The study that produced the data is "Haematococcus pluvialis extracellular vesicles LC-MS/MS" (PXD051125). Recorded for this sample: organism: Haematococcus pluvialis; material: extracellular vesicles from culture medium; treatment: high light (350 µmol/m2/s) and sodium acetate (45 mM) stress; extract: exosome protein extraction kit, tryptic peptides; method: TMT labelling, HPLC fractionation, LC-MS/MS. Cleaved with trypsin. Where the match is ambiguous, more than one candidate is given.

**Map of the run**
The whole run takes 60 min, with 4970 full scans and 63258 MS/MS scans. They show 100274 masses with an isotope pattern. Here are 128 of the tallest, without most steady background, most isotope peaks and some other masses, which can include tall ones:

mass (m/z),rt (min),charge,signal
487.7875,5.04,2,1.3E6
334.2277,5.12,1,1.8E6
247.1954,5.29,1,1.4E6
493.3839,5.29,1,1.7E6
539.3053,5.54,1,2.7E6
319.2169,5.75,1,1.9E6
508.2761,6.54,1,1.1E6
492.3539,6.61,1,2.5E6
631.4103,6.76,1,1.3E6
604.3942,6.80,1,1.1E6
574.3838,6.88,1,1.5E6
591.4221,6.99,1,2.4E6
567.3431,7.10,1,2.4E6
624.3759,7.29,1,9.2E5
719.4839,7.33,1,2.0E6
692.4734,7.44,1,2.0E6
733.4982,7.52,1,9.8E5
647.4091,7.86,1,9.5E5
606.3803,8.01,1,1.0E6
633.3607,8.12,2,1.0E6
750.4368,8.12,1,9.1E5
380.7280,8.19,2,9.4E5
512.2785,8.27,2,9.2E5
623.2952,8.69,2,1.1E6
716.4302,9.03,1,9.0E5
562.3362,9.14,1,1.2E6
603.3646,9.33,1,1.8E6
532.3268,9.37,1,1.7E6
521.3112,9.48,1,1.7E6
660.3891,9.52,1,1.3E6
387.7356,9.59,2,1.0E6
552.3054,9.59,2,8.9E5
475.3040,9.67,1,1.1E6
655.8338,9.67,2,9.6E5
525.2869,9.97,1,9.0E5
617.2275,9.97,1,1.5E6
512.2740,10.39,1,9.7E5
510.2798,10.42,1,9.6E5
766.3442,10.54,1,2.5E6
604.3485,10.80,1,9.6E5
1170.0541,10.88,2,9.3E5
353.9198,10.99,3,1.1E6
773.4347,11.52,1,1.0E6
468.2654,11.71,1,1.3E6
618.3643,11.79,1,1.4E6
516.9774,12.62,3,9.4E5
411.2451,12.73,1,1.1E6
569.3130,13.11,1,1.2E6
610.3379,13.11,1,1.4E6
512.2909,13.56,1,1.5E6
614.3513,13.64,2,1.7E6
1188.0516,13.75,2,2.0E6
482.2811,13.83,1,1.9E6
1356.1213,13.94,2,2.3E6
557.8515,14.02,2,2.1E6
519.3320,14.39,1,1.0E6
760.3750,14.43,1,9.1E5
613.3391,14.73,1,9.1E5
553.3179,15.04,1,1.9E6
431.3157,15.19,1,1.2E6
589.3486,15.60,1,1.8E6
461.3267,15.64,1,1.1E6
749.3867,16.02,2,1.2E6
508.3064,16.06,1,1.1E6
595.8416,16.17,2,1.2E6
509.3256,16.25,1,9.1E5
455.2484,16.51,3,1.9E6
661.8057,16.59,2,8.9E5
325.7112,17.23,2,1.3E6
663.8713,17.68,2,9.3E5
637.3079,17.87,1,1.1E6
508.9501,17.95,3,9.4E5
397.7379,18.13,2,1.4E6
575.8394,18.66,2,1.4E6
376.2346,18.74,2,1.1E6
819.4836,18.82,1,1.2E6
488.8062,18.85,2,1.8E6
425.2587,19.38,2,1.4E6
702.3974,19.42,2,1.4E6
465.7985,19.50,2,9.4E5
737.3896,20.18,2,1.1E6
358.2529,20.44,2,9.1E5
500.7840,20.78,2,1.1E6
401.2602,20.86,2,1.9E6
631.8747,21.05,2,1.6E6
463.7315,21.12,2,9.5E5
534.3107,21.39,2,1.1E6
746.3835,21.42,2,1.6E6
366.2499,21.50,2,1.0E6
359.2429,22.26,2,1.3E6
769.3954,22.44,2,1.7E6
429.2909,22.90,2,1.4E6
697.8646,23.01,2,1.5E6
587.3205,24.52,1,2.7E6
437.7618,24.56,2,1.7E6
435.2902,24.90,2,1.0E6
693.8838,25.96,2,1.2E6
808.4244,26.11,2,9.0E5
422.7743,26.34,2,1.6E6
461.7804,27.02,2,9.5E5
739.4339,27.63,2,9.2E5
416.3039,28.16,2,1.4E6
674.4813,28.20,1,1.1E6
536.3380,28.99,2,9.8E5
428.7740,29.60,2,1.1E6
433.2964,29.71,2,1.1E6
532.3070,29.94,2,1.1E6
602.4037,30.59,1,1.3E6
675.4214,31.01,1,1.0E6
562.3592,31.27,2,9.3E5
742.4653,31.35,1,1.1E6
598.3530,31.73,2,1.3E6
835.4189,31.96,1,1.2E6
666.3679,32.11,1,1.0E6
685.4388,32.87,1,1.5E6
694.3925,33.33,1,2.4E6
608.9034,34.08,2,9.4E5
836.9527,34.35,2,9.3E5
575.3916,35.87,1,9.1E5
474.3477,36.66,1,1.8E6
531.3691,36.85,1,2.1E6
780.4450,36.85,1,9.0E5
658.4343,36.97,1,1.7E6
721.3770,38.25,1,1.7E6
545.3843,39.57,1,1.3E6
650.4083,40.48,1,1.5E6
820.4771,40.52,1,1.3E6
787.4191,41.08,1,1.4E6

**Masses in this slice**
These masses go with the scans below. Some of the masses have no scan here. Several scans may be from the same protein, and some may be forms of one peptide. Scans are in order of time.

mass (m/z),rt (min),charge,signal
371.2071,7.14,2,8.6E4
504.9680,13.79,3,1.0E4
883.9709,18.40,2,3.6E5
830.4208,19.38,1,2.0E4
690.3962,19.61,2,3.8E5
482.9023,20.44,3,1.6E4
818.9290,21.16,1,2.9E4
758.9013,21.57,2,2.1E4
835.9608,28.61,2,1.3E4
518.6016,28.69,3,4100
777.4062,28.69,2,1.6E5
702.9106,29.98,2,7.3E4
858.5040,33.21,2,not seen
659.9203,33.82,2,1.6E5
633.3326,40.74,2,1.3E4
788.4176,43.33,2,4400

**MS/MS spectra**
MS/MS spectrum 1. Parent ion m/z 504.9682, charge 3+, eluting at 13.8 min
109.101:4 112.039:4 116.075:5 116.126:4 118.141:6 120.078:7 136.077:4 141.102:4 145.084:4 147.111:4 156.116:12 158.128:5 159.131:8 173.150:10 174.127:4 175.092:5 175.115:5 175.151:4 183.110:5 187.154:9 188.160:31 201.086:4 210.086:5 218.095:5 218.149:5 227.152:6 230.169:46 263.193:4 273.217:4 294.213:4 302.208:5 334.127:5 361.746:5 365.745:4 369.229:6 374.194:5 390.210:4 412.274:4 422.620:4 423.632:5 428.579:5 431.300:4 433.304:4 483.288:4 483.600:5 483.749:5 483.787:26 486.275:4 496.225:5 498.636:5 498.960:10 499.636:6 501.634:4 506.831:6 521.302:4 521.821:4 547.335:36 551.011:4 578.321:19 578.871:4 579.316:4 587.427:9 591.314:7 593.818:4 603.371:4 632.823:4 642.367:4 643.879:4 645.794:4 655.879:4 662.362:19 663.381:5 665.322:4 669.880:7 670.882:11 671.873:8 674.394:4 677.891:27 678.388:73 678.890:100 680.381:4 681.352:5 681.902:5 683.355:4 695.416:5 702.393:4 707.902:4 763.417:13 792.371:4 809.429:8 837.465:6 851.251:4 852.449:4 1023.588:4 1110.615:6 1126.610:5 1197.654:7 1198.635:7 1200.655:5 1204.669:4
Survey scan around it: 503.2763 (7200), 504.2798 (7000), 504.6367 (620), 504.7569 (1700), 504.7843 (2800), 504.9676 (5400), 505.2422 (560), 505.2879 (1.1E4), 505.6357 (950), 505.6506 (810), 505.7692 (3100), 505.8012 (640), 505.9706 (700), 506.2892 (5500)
Peak annotations:
mz,ion
547.335,y3
662.362,y4
763.417,y5
587.427,b1
294.213,b1^2
483.787,b4^2
1023.588,b5
498.960,precursor-18^3
136.077,imm(Y)
230.169,whole tag
Possible peptides:
1. [+229.1629]-K[+229.1629]YTDGNK[+229.1629], probability 65%

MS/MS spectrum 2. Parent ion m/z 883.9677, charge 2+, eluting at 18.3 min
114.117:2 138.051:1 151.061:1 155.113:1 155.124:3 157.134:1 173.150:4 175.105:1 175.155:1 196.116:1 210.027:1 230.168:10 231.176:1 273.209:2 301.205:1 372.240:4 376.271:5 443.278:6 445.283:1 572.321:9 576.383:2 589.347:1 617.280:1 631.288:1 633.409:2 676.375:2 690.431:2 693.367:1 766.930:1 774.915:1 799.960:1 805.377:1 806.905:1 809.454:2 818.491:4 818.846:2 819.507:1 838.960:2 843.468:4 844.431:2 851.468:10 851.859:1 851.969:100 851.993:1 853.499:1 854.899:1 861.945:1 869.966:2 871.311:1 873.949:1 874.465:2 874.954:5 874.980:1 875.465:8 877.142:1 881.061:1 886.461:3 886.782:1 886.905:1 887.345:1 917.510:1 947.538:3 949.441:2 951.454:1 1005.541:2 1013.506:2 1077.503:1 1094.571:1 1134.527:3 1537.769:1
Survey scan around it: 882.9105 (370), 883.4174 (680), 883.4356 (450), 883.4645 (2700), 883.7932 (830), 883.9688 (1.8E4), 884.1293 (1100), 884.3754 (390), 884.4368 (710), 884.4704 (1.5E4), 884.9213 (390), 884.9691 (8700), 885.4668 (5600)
Peak annotations:
mz,ion
376.271,y1
576.383,y3
633.409,y4
690.431,y5
818.491,y6
947.538,y7
1094.571,y8
301.205,b1
372.240,b2
443.278,b3
572.321,b4
949.441,b7
1077.503,b8
1134.527,b9
1013.506,b8-64
273.209,a1
851.969,precursor-64^2
874.954,precursor-18^2
875.465,precursor-17^2
230.168,whole tag
Possible peptides:
1. [+229.1629]-AAAETM[+15.9949]EQGGSLK[+229.1629], probability 99%

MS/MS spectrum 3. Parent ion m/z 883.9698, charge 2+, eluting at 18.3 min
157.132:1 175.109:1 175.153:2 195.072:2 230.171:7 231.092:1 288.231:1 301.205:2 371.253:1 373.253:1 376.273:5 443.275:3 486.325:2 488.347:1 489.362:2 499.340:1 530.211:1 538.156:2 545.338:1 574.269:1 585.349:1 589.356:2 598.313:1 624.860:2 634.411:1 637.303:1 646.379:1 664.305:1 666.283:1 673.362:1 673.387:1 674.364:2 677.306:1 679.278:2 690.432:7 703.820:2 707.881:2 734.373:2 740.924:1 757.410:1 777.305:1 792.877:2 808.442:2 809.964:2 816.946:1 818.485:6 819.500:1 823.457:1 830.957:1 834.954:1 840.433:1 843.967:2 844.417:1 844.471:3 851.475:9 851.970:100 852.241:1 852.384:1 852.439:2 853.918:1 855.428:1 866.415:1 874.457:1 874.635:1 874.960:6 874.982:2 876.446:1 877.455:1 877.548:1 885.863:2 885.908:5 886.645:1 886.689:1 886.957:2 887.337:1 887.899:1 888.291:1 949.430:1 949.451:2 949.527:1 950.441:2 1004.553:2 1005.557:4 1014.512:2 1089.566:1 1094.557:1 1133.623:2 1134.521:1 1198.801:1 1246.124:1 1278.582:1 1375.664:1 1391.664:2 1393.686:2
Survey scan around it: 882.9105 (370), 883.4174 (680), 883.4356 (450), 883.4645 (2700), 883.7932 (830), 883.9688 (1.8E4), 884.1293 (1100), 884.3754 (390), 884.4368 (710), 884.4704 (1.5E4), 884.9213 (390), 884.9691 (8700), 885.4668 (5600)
Same precursor as scan 2 and at about the same time. Recurring here: scan 2's b1, b3, b7, b9, y1, y5, y6 and y8.
Peak annotations:
mz,ion
376.273,y1
489.362,y2
690.432,y5
818.485,y6
1094.557,y8
598.313,y9^2
301.205,b1
443.275,b3
673.362,b5
949.451,b7
1134.521,b9
1278.582,b11
1391.664,b12
851.970,precursor-64^2
874.960,precursor-18^2
230.171,whole tag
Possible peptides:
1. [+229.1629]-AAAETM[+15.9949]EQGGSLK[+229.1629], probability 90%

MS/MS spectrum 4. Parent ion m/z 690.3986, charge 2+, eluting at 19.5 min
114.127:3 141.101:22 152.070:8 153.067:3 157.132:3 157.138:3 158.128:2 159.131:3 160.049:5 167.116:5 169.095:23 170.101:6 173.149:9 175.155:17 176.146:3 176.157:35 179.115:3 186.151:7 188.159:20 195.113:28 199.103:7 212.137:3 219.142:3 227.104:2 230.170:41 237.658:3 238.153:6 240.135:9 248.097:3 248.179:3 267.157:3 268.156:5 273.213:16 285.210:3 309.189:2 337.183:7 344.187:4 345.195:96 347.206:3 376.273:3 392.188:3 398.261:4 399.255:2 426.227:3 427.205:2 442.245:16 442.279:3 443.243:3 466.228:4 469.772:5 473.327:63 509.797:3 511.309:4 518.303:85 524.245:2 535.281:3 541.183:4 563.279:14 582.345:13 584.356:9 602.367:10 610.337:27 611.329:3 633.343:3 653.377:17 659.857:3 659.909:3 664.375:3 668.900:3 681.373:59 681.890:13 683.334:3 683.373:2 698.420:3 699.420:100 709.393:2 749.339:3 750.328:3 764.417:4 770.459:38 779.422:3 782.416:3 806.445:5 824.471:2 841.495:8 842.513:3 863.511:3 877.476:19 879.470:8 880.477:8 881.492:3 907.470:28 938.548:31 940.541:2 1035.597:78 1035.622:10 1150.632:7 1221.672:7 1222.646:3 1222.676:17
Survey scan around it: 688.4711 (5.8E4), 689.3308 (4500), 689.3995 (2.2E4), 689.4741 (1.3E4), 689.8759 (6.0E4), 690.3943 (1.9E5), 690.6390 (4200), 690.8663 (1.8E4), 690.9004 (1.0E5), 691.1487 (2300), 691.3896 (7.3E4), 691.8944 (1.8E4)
Peak annotations:
mz,ion
376.273,y1
473.327,y2
602.367,y3
699.420,y4
770.459,y5
841.495,y6
938.548,y7
469.772,y7^2
1035.597,y8
518.303,y8^2
345.195,b1
442.245,b2
610.337,b4
681.373,b5
907.470,b7
584.356,y3-18
824.471,y6-17
511.309,a3
582.345,a4
653.377,a5
879.470,a7
681.890,precursor-17^2
141.101,internal-PA-28
167.116,internal-PP-28
169.095,internal-PA
195.113,internal-PP
240.135,internal-PAA
337.183,internal-PPAA
466.228,internal-PAAPE
563.279,internal-PPAAPE
230.170,whole tag
170.101,internal-PA 13C
880.477,a7 13C
Possible peptides:
1. [+229.1629]-DPPAAPEPK[+229.1629], probability 99%

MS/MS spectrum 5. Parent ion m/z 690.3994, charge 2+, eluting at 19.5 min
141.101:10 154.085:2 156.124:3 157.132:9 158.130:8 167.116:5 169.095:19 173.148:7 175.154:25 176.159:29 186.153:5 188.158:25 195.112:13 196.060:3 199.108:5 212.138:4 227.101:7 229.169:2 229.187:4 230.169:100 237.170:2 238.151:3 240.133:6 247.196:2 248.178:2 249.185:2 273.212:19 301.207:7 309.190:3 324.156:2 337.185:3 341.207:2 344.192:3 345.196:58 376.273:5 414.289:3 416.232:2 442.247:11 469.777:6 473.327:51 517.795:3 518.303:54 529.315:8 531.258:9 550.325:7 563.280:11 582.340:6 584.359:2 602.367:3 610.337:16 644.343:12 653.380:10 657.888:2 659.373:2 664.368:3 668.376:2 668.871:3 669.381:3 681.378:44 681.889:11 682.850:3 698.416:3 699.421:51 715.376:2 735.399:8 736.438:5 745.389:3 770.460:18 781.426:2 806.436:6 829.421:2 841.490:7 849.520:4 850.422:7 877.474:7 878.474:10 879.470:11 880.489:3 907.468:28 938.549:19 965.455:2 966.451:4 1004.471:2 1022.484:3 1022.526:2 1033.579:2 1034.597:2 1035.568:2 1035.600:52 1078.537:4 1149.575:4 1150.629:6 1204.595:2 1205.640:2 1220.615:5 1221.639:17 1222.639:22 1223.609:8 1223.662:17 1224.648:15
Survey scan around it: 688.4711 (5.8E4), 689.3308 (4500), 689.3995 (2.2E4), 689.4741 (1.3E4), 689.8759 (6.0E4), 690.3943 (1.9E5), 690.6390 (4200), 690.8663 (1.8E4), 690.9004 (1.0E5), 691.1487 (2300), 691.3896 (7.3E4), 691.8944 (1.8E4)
The same precursor as scan 4 and at about the same time. Shared peaks include that scan's y3, y4, y5, y6, y7, y7^2, y8 and y8^2.
Peak annotations:
mz,ion
376.273,y1
473.327,y2
602.367,y3
699.421,y4
770.460,y5
841.490,y6
938.549,y7
469.777,y7^2
1035.600,y8
518.303,y8^2
345.196,b1
442.247,b2
610.337,b4
681.378,b5
907.468,b7
584.359,y3-18
341.207,y4-18^2
582.340,a4
653.380,a5
879.470,a7
681.889,precursor-17^2
141.101,internal-PA-28
167.116,internal-PP-28
169.095,internal-PA
195.112,internal-PP
199.108,internal-PE-28
227.101,internal-PE
240.133,internal-PAA
324.156,internal-PEP
337.185,internal-PPAA
563.280,internal-PPAAPE
230.169,whole tag
Possible peptides:
1. [+229.1629]-DPPAAPEPK[+229.1629], probability 99%

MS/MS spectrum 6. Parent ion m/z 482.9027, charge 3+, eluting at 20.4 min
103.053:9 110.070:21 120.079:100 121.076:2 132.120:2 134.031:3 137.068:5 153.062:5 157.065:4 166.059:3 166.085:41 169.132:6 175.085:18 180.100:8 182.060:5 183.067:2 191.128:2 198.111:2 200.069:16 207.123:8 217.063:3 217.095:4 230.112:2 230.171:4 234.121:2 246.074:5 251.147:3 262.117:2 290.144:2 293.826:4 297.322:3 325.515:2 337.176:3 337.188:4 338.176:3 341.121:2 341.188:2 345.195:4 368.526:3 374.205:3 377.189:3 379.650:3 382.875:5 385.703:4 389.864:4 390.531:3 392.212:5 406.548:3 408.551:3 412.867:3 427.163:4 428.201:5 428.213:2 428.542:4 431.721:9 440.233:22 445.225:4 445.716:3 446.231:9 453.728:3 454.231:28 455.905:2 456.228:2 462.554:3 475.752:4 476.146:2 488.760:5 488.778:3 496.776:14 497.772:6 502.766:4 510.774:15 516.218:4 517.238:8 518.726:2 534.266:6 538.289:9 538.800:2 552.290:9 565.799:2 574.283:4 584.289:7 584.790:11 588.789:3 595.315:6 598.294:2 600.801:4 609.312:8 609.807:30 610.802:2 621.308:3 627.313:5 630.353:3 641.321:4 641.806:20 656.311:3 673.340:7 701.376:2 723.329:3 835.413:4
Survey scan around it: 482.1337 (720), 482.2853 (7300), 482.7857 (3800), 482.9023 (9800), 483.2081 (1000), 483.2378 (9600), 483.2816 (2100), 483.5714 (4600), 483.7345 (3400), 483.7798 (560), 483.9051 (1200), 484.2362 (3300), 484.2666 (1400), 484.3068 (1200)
Peak annotations:
mz,ion
166.085,y1
427.163,y3
345.195,b1
517.238,b3
673.340,b4
337.176,b4^2
385.703,b5^2
454.231,b6^2
510.774,b7^2
584.289,b8^2
641.321,b9^2
262.117,y2-18
656.311,b4-17
377.189,b5-17^2
445.225,b6-18^2
445.716,b6-17^2
110.070,imm(H)
120.079,imm(F)
230.171,whole tag
Possible peptides:
1. [+229.1629]-DGDRPHLM[+15.9949]NF, probability 99%

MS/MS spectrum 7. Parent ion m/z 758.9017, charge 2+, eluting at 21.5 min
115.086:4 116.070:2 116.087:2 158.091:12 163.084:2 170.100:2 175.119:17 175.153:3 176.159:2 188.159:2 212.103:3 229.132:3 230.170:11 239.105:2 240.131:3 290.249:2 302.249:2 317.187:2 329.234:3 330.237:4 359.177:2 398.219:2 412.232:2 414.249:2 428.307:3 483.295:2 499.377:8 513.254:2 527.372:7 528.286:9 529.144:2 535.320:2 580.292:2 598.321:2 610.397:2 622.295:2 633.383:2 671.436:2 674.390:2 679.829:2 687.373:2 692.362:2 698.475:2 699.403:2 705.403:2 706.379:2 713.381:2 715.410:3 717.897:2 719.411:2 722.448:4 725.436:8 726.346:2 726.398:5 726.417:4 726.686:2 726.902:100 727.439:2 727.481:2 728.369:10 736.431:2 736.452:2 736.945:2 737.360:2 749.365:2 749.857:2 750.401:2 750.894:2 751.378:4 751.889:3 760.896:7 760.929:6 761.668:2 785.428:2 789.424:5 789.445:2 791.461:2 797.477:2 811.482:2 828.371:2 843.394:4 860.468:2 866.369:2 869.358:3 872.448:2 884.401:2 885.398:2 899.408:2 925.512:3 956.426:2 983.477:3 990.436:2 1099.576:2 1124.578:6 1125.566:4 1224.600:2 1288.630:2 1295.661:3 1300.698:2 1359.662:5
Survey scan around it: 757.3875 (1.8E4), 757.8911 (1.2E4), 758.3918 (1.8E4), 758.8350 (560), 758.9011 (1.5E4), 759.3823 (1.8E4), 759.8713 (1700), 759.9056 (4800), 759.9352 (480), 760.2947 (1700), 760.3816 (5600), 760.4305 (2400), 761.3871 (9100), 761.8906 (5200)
Peak annotations:
mz,ion
175.119,y1
317.187,y3
414.249,y4
528.286,y6
728.369,y8
843.394,y9
990.436,y10
329.234,b1
428.307,b2
527.372,b3
789.445,b5
860.468,b6
158.091,y1-17
229.132,y2-17
725.436,b5-64
925.512,b7-64
499.377,a3
726.902,precursor-64^2
750.401,precursor-17^2
212.103,internal-GGP
230.170,whole tag
Possible peptides:
1. [+229.1629]-VVVM[+15.9949]DAEGGPAAR, probability 99%

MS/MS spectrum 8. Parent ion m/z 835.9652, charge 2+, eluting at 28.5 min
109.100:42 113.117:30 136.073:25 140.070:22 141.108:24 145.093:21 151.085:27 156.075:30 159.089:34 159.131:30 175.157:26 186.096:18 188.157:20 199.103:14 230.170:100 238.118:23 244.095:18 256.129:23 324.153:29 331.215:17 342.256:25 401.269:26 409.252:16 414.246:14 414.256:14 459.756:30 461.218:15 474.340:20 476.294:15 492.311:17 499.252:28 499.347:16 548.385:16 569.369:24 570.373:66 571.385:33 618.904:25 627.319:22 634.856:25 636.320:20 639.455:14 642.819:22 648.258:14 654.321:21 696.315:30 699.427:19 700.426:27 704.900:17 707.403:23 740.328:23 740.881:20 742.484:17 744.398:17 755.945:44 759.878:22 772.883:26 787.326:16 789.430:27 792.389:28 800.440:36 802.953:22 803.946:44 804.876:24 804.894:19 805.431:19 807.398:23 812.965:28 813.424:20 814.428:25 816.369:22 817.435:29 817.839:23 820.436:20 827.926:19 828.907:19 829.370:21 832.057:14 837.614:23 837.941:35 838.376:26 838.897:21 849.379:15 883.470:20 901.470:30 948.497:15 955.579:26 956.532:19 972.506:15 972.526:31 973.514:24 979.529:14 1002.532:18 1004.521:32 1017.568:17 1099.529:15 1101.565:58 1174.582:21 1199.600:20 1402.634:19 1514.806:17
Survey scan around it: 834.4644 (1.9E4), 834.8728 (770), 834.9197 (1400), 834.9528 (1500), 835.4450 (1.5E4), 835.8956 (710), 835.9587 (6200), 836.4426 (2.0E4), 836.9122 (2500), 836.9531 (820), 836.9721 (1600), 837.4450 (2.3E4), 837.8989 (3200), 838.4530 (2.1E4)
Peak annotations: nothing assigned
Possible peptides: no reliable match

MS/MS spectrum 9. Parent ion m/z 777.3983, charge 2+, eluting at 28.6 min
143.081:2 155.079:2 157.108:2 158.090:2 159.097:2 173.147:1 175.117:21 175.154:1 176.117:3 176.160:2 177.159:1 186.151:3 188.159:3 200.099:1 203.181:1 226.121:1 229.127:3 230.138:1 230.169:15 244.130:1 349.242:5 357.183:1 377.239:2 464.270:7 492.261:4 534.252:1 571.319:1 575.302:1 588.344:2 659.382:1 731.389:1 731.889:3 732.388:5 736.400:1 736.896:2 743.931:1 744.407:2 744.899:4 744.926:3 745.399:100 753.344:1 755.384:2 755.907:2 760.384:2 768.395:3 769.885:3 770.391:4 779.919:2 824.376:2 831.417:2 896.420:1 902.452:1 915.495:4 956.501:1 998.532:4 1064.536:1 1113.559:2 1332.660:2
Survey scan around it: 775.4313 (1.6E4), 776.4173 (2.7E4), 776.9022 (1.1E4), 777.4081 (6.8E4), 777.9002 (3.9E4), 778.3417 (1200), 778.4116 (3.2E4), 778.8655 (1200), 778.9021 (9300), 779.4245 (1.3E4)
Peak annotations:
mz,ion
175.117,y1
588.344,y6
659.382,y7
915.495,y11
377.239,b1
492.261,b2
753.344,b5
824.376,b6
157.108,y1-18
158.090,y1-17
229.127,y2-17
357.183,y4-17
571.319,y6-17
998.532,y12-64
1113.559,y13-64
575.302,b3-64
831.417,b7-64
902.452,b8-64
349.242,a1
464.270,a2
745.399,precursor-64^2
768.395,precursor-18^2
230.169,whole tag
Possible peptides:
1. [+229.1629]-FDM[+15.9949]GGAAATLGAAR, probability 99%

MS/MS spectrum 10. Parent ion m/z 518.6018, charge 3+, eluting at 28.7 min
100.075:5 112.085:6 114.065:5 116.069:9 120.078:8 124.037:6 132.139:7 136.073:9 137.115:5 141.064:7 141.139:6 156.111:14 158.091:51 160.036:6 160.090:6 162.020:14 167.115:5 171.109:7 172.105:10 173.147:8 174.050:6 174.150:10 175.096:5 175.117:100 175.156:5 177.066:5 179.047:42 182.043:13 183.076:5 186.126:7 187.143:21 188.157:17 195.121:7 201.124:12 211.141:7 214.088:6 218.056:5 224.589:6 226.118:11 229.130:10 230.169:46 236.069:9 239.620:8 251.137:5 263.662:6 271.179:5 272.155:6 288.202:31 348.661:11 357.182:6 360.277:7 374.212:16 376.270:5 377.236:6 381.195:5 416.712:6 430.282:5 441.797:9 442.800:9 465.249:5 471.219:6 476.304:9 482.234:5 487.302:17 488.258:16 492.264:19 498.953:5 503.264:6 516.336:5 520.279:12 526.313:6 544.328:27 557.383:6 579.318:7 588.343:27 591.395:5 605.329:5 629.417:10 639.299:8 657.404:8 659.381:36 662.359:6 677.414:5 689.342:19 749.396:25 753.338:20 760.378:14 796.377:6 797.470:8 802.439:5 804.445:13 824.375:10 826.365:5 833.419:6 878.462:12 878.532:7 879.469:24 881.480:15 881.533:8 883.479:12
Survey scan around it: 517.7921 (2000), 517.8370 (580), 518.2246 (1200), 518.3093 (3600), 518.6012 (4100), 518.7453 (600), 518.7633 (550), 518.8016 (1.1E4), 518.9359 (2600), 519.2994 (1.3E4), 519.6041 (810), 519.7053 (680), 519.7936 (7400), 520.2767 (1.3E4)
The same neutral mass as scan 9, at another charge and at about the same time. The peaks in common include scan 9's b1, b2, b5, b6, y1, y6 and y7.
Peak annotations:
mz,ion
175.117,y1
374.212,y4
487.302,y5
588.343,y6
659.381,y7
377.236,b1
492.264,b2
639.299,b3
753.338,b5
824.375,b6
158.091,y1-17
229.130,y2-17
357.182,y4-17
689.342,b5-64
760.378,b6-64
796.377,a6
112.085,imm(R-17)
120.078,imm(F)
230.169,whole tag
Possible peptides:
1. [+229.1629]-FDM[+15.9949]GGAAATLGAAR, probability 99%

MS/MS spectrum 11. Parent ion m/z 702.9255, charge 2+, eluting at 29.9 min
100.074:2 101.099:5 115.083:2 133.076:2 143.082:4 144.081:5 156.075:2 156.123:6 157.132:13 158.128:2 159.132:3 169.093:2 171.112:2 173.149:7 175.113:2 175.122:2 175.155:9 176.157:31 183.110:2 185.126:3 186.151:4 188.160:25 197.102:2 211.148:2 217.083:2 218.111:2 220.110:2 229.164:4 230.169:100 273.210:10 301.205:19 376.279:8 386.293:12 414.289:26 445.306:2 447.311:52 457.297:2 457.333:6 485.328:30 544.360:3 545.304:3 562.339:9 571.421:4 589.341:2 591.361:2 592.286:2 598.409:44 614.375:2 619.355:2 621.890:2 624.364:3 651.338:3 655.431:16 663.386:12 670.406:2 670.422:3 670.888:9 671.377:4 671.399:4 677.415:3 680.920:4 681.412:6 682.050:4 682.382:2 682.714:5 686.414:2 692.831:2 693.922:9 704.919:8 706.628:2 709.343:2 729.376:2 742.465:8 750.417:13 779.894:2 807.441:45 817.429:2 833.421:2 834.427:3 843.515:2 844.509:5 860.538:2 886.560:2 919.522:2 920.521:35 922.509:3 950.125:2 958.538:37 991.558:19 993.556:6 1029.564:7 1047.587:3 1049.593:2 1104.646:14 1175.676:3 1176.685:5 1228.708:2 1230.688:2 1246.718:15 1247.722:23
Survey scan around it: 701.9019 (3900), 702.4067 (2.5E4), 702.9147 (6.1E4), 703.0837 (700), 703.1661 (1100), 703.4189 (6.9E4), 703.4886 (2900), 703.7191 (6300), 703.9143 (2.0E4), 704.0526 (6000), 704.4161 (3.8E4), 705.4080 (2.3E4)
Peak annotations:
mz,ion
376.279,y1
447.311,y2
562.339,y3
663.386,y4
750.417,y5
807.441,y6
920.521,y7
991.558,y8
1104.646,y9
301.205,b1
414.289,b2
485.328,b3
598.409,b4
655.431,b5
742.465,b6
843.515,b7
958.538,b8
1029.564,b9
545.304,y3-17
273.210,a1
386.293,a2
457.333,a3
693.922,precursor-18^2
157.132,internal-LA-28
171.112,internal-LG
185.126,internal-LA
217.083,internal-TD
230.169,whole tag
Possible peptides:
1. [+229.1629]-ALALGSTDAK[+229.1629], probability 99%

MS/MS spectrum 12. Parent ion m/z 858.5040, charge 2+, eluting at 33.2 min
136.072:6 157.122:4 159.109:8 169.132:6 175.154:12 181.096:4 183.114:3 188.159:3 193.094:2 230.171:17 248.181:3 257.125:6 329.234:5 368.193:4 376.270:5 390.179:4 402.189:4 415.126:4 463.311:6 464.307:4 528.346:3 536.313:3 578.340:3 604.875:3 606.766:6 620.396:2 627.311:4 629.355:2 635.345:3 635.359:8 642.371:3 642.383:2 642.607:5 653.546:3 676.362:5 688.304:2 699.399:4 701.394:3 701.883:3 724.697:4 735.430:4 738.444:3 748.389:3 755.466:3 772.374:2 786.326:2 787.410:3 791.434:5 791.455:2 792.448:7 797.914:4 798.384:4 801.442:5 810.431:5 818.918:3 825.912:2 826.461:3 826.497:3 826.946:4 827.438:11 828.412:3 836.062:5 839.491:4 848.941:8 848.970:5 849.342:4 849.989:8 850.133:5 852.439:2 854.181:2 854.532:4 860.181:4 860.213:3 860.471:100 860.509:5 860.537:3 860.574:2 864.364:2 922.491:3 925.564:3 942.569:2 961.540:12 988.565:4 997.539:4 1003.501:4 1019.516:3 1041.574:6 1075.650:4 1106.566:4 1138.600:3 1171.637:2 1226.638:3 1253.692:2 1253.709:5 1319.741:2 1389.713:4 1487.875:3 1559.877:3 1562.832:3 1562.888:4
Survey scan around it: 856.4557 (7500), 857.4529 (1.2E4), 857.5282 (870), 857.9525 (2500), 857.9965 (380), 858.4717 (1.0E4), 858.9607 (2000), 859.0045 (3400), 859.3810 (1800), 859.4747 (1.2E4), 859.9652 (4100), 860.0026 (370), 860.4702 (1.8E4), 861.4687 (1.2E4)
Peak annotations:
mz,ion
376.270,y1
463.311,y2
578.340,y3
635.359,y4
791.455,y6
961.540,y8
642.383,b4
755.466,b5
854.532,b6
925.564,b7
1253.709,b11
738.444,b5-17
849.989,precursor-17^2
230.171,whole tag
Possible peptides:
1. [+229.1629]-GNQLIVAGVGDSK[+229.1629], probability 90%

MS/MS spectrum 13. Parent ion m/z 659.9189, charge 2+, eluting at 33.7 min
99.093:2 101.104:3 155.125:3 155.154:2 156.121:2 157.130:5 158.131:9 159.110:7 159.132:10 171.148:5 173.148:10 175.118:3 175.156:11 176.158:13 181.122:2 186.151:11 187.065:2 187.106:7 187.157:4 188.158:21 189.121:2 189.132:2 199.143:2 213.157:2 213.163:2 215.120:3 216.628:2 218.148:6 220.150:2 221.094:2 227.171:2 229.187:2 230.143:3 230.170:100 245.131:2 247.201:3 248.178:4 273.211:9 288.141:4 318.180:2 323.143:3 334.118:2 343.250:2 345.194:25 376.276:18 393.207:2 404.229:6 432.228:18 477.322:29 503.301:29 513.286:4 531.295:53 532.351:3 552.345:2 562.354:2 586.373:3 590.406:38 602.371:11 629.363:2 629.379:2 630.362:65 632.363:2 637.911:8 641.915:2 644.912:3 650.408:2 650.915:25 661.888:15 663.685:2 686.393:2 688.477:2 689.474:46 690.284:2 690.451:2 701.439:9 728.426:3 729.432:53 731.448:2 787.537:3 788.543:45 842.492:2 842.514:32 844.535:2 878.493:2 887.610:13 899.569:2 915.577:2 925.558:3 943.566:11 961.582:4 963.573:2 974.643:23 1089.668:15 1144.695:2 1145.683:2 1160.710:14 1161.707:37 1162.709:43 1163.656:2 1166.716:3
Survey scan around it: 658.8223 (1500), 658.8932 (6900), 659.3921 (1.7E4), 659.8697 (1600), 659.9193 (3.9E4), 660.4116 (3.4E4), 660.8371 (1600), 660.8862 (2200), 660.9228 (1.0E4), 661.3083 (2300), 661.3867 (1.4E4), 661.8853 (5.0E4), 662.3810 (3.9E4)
Peak annotations:
mz,ion
376.276,y1
477.322,y2
590.406,y3
689.474,y4
788.543,y5
887.610,y6
974.643,y7
345.194,b1
432.228,b2
531.295,b3
630.362,b4
729.432,b5
842.514,b6
943.566,b7
513.286,b3-18
925.558,b7-18
404.229,a2
503.301,a3
602.371,a4
701.439,a5
650.915,precursor-18^2
159.110,internal-SV-28
171.148,internal-VV-28
187.106,internal-SV
199.143,internal-VV
230.170,whole tag
Possible peptides:
1. [+229.1629]-DSVVVLTK[+229.1629], probability 99%

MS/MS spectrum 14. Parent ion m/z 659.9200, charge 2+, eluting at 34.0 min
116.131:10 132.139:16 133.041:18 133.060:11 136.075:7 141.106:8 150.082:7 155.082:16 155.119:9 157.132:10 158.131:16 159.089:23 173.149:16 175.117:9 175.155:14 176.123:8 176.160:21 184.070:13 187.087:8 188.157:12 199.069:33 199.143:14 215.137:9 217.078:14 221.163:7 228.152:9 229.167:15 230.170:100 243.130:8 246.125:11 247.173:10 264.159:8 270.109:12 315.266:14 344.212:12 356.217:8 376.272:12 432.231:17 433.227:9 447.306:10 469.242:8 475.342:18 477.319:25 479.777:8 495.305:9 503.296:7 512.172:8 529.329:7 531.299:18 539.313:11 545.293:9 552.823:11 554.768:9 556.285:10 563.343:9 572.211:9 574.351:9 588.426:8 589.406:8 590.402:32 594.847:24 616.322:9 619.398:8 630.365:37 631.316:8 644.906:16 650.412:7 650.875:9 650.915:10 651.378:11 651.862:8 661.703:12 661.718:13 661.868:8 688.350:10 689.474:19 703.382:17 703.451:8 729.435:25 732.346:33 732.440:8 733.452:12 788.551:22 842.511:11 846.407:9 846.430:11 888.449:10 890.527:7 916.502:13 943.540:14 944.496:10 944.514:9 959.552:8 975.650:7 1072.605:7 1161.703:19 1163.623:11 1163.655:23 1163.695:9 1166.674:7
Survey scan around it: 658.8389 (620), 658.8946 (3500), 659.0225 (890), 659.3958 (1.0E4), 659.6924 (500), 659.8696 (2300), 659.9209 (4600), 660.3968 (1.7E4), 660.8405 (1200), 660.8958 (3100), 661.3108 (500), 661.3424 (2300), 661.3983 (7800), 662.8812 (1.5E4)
The same precursor as scan 13 and at about the same time. Shared peaks include scan 13's b4, b5, b6, y1, y2, y3, y4 and y5.
Peak annotations:
mz,ion
376.272,y1
477.319,y2
590.402,y3
689.474,y4
788.551,y5
432.231,b2
531.299,b3
630.365,b4
729.435,b5
842.511,b6
503.296,a3
650.915,precursor-18^2
230.170,whole tag
Possible peptides:
1. [+229.1629]-DSVVVLTK[+229.1629], probability 95%

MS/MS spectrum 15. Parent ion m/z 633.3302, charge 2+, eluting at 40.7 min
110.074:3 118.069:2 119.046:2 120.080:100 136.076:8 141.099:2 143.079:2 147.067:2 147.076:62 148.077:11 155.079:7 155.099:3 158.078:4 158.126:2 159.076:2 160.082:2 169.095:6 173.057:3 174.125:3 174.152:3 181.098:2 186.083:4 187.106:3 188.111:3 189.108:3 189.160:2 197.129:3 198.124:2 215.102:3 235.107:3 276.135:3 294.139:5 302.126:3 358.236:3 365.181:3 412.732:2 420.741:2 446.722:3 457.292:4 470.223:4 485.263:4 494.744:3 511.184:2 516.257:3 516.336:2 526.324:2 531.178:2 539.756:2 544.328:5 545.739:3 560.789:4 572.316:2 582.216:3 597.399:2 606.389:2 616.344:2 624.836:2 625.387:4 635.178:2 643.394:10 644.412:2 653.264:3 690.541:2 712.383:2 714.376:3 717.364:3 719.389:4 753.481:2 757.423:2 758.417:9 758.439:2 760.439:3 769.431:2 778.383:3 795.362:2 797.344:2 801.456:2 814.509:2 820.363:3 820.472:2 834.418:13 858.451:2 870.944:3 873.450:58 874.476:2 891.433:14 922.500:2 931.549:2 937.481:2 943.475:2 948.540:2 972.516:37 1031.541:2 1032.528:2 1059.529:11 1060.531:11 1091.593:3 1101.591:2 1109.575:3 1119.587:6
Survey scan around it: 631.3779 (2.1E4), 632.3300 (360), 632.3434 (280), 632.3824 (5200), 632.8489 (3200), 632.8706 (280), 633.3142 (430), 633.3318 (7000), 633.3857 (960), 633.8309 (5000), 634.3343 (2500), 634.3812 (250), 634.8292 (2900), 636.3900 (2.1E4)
Peak annotations:
mz,ion
147.076,y1
457.292,b2
544.328,b3
643.394,b4
758.417,b5
873.450,b6
972.516,b7
1119.587,b8
276.135,y2-18
526.324,b3-18
625.387,b4-18
516.336,a3
1091.593,a8
169.095,internal-VS-18
187.106,internal-VS
215.102,internal-VD
120.080,imm(F)
Possible peptides:
1. [+229.1629]-QVSVDDVFQ, probability 99%

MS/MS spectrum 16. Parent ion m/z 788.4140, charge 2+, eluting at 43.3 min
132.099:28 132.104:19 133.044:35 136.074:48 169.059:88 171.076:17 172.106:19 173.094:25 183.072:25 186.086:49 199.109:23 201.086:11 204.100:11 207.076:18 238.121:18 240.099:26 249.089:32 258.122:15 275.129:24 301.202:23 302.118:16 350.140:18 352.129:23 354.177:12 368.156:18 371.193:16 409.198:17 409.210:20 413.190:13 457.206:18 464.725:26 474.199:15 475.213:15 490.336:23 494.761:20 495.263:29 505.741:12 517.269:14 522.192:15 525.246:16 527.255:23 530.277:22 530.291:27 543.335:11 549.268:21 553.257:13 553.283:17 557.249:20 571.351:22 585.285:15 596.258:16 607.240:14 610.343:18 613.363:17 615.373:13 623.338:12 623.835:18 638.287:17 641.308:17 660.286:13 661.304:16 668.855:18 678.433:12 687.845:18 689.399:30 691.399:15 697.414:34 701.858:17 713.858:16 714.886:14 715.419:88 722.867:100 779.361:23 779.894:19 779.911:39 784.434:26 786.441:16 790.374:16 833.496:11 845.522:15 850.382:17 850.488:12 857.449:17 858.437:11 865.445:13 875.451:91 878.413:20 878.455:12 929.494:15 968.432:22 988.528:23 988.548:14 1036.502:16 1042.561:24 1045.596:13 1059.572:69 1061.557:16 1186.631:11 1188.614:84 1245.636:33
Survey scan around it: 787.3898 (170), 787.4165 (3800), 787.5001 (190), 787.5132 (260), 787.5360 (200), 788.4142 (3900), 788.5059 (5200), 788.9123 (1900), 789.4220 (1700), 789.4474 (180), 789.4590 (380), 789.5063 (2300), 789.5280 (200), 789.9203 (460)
Peak annotations:
mz,ion
132.104,y1
543.335,b3
715.419,b5
875.451,b6
988.528,b7
1059.572,b8
1188.614,b9
1245.636,b10
371.193,y4-17
697.414,b5-18
779.911,precursor-17^2
474.199,internal-C[+57.0215]LAE
133.044,imm(C(cam))
Possible peptides:
1. [+229.1629]-ALEATC[+57.0215]LAEGQAL, probability 99%

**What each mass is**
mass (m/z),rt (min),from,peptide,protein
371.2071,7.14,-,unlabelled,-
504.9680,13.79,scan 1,[+229.1629]-K[+229.1629]YTDGNK[+229.1629] (uncertain),"Ribosomal protein L3 (A0A6A0A2R5), if the peptide is right"
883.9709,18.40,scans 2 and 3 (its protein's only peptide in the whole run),[+229.1629]-AAAETM[+15.9949]EQGGSLK[+229.1629],EF-hand domain-containing protein (A0A699YSE7) (rests on one peptide)
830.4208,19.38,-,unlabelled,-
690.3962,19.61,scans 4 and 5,[+229.1629]-DPPAAPEPK[+229.1629],BRO1 domain-containing protein (A0A6A0AEW6)
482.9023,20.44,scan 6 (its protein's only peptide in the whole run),[+229.1629]-DGDRPHLM[+15.9949]NF,Component of cytosolic 80S ribosome and 60S large subunit (A0A699ZFE9) (rests on one peptide)
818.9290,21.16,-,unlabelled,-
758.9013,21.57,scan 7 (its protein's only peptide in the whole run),[+229.1629]-VVVM[+15.9949]DAEGGPAAR,Rhodanese domain-containing protein (A0A699Z7R1) (rests on one peptide)
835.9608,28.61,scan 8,unlabelled,-
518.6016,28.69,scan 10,[+229.1629]-FDM[+15.9949]GGAAATLGAAR,Cytosol_AP domain-containing protein (A0A699ZXD7)
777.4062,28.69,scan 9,[+229.1629]-FDM[+15.9949]GGAAATLGAAR,Cytosol_AP domain-containing protein (A0A699ZXD7)
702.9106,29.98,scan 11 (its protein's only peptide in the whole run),[+229.1629]-ALALGSTDAK[+229.1629],Protease do-like chloroplastic-like (A0A699YI58) (rests on one peptide)
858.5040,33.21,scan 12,[+229.1629]-GNQLIVAGVGDSK[+229.1629],protein-serine/threonine phosphatase (A0A699YU94)
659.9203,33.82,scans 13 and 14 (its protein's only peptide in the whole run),[+229.1629]-DSVVVLTK[+229.1629],Aldo_ket_red domain-containing protein (A0A699Y849) (rests on one peptide)
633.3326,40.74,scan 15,[+229.1629]-QVSVDDVFQ,Ribosomal protein L3 (A0A6A0A2R5)
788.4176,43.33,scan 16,[+229.1629]-ALEATC[+57.0215]LAEGQAL,BRO1 domain-containing protein (A0A6A0AEW6)

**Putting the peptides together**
- Scans 4, 5 and 16: 2 peptides of BRO1 domain-containing protein (HaLaN_29792, A0A6A0AEW6, Haematococcus lacustris). These scans cover residues 64-76 and 227-235 of its 267 residues.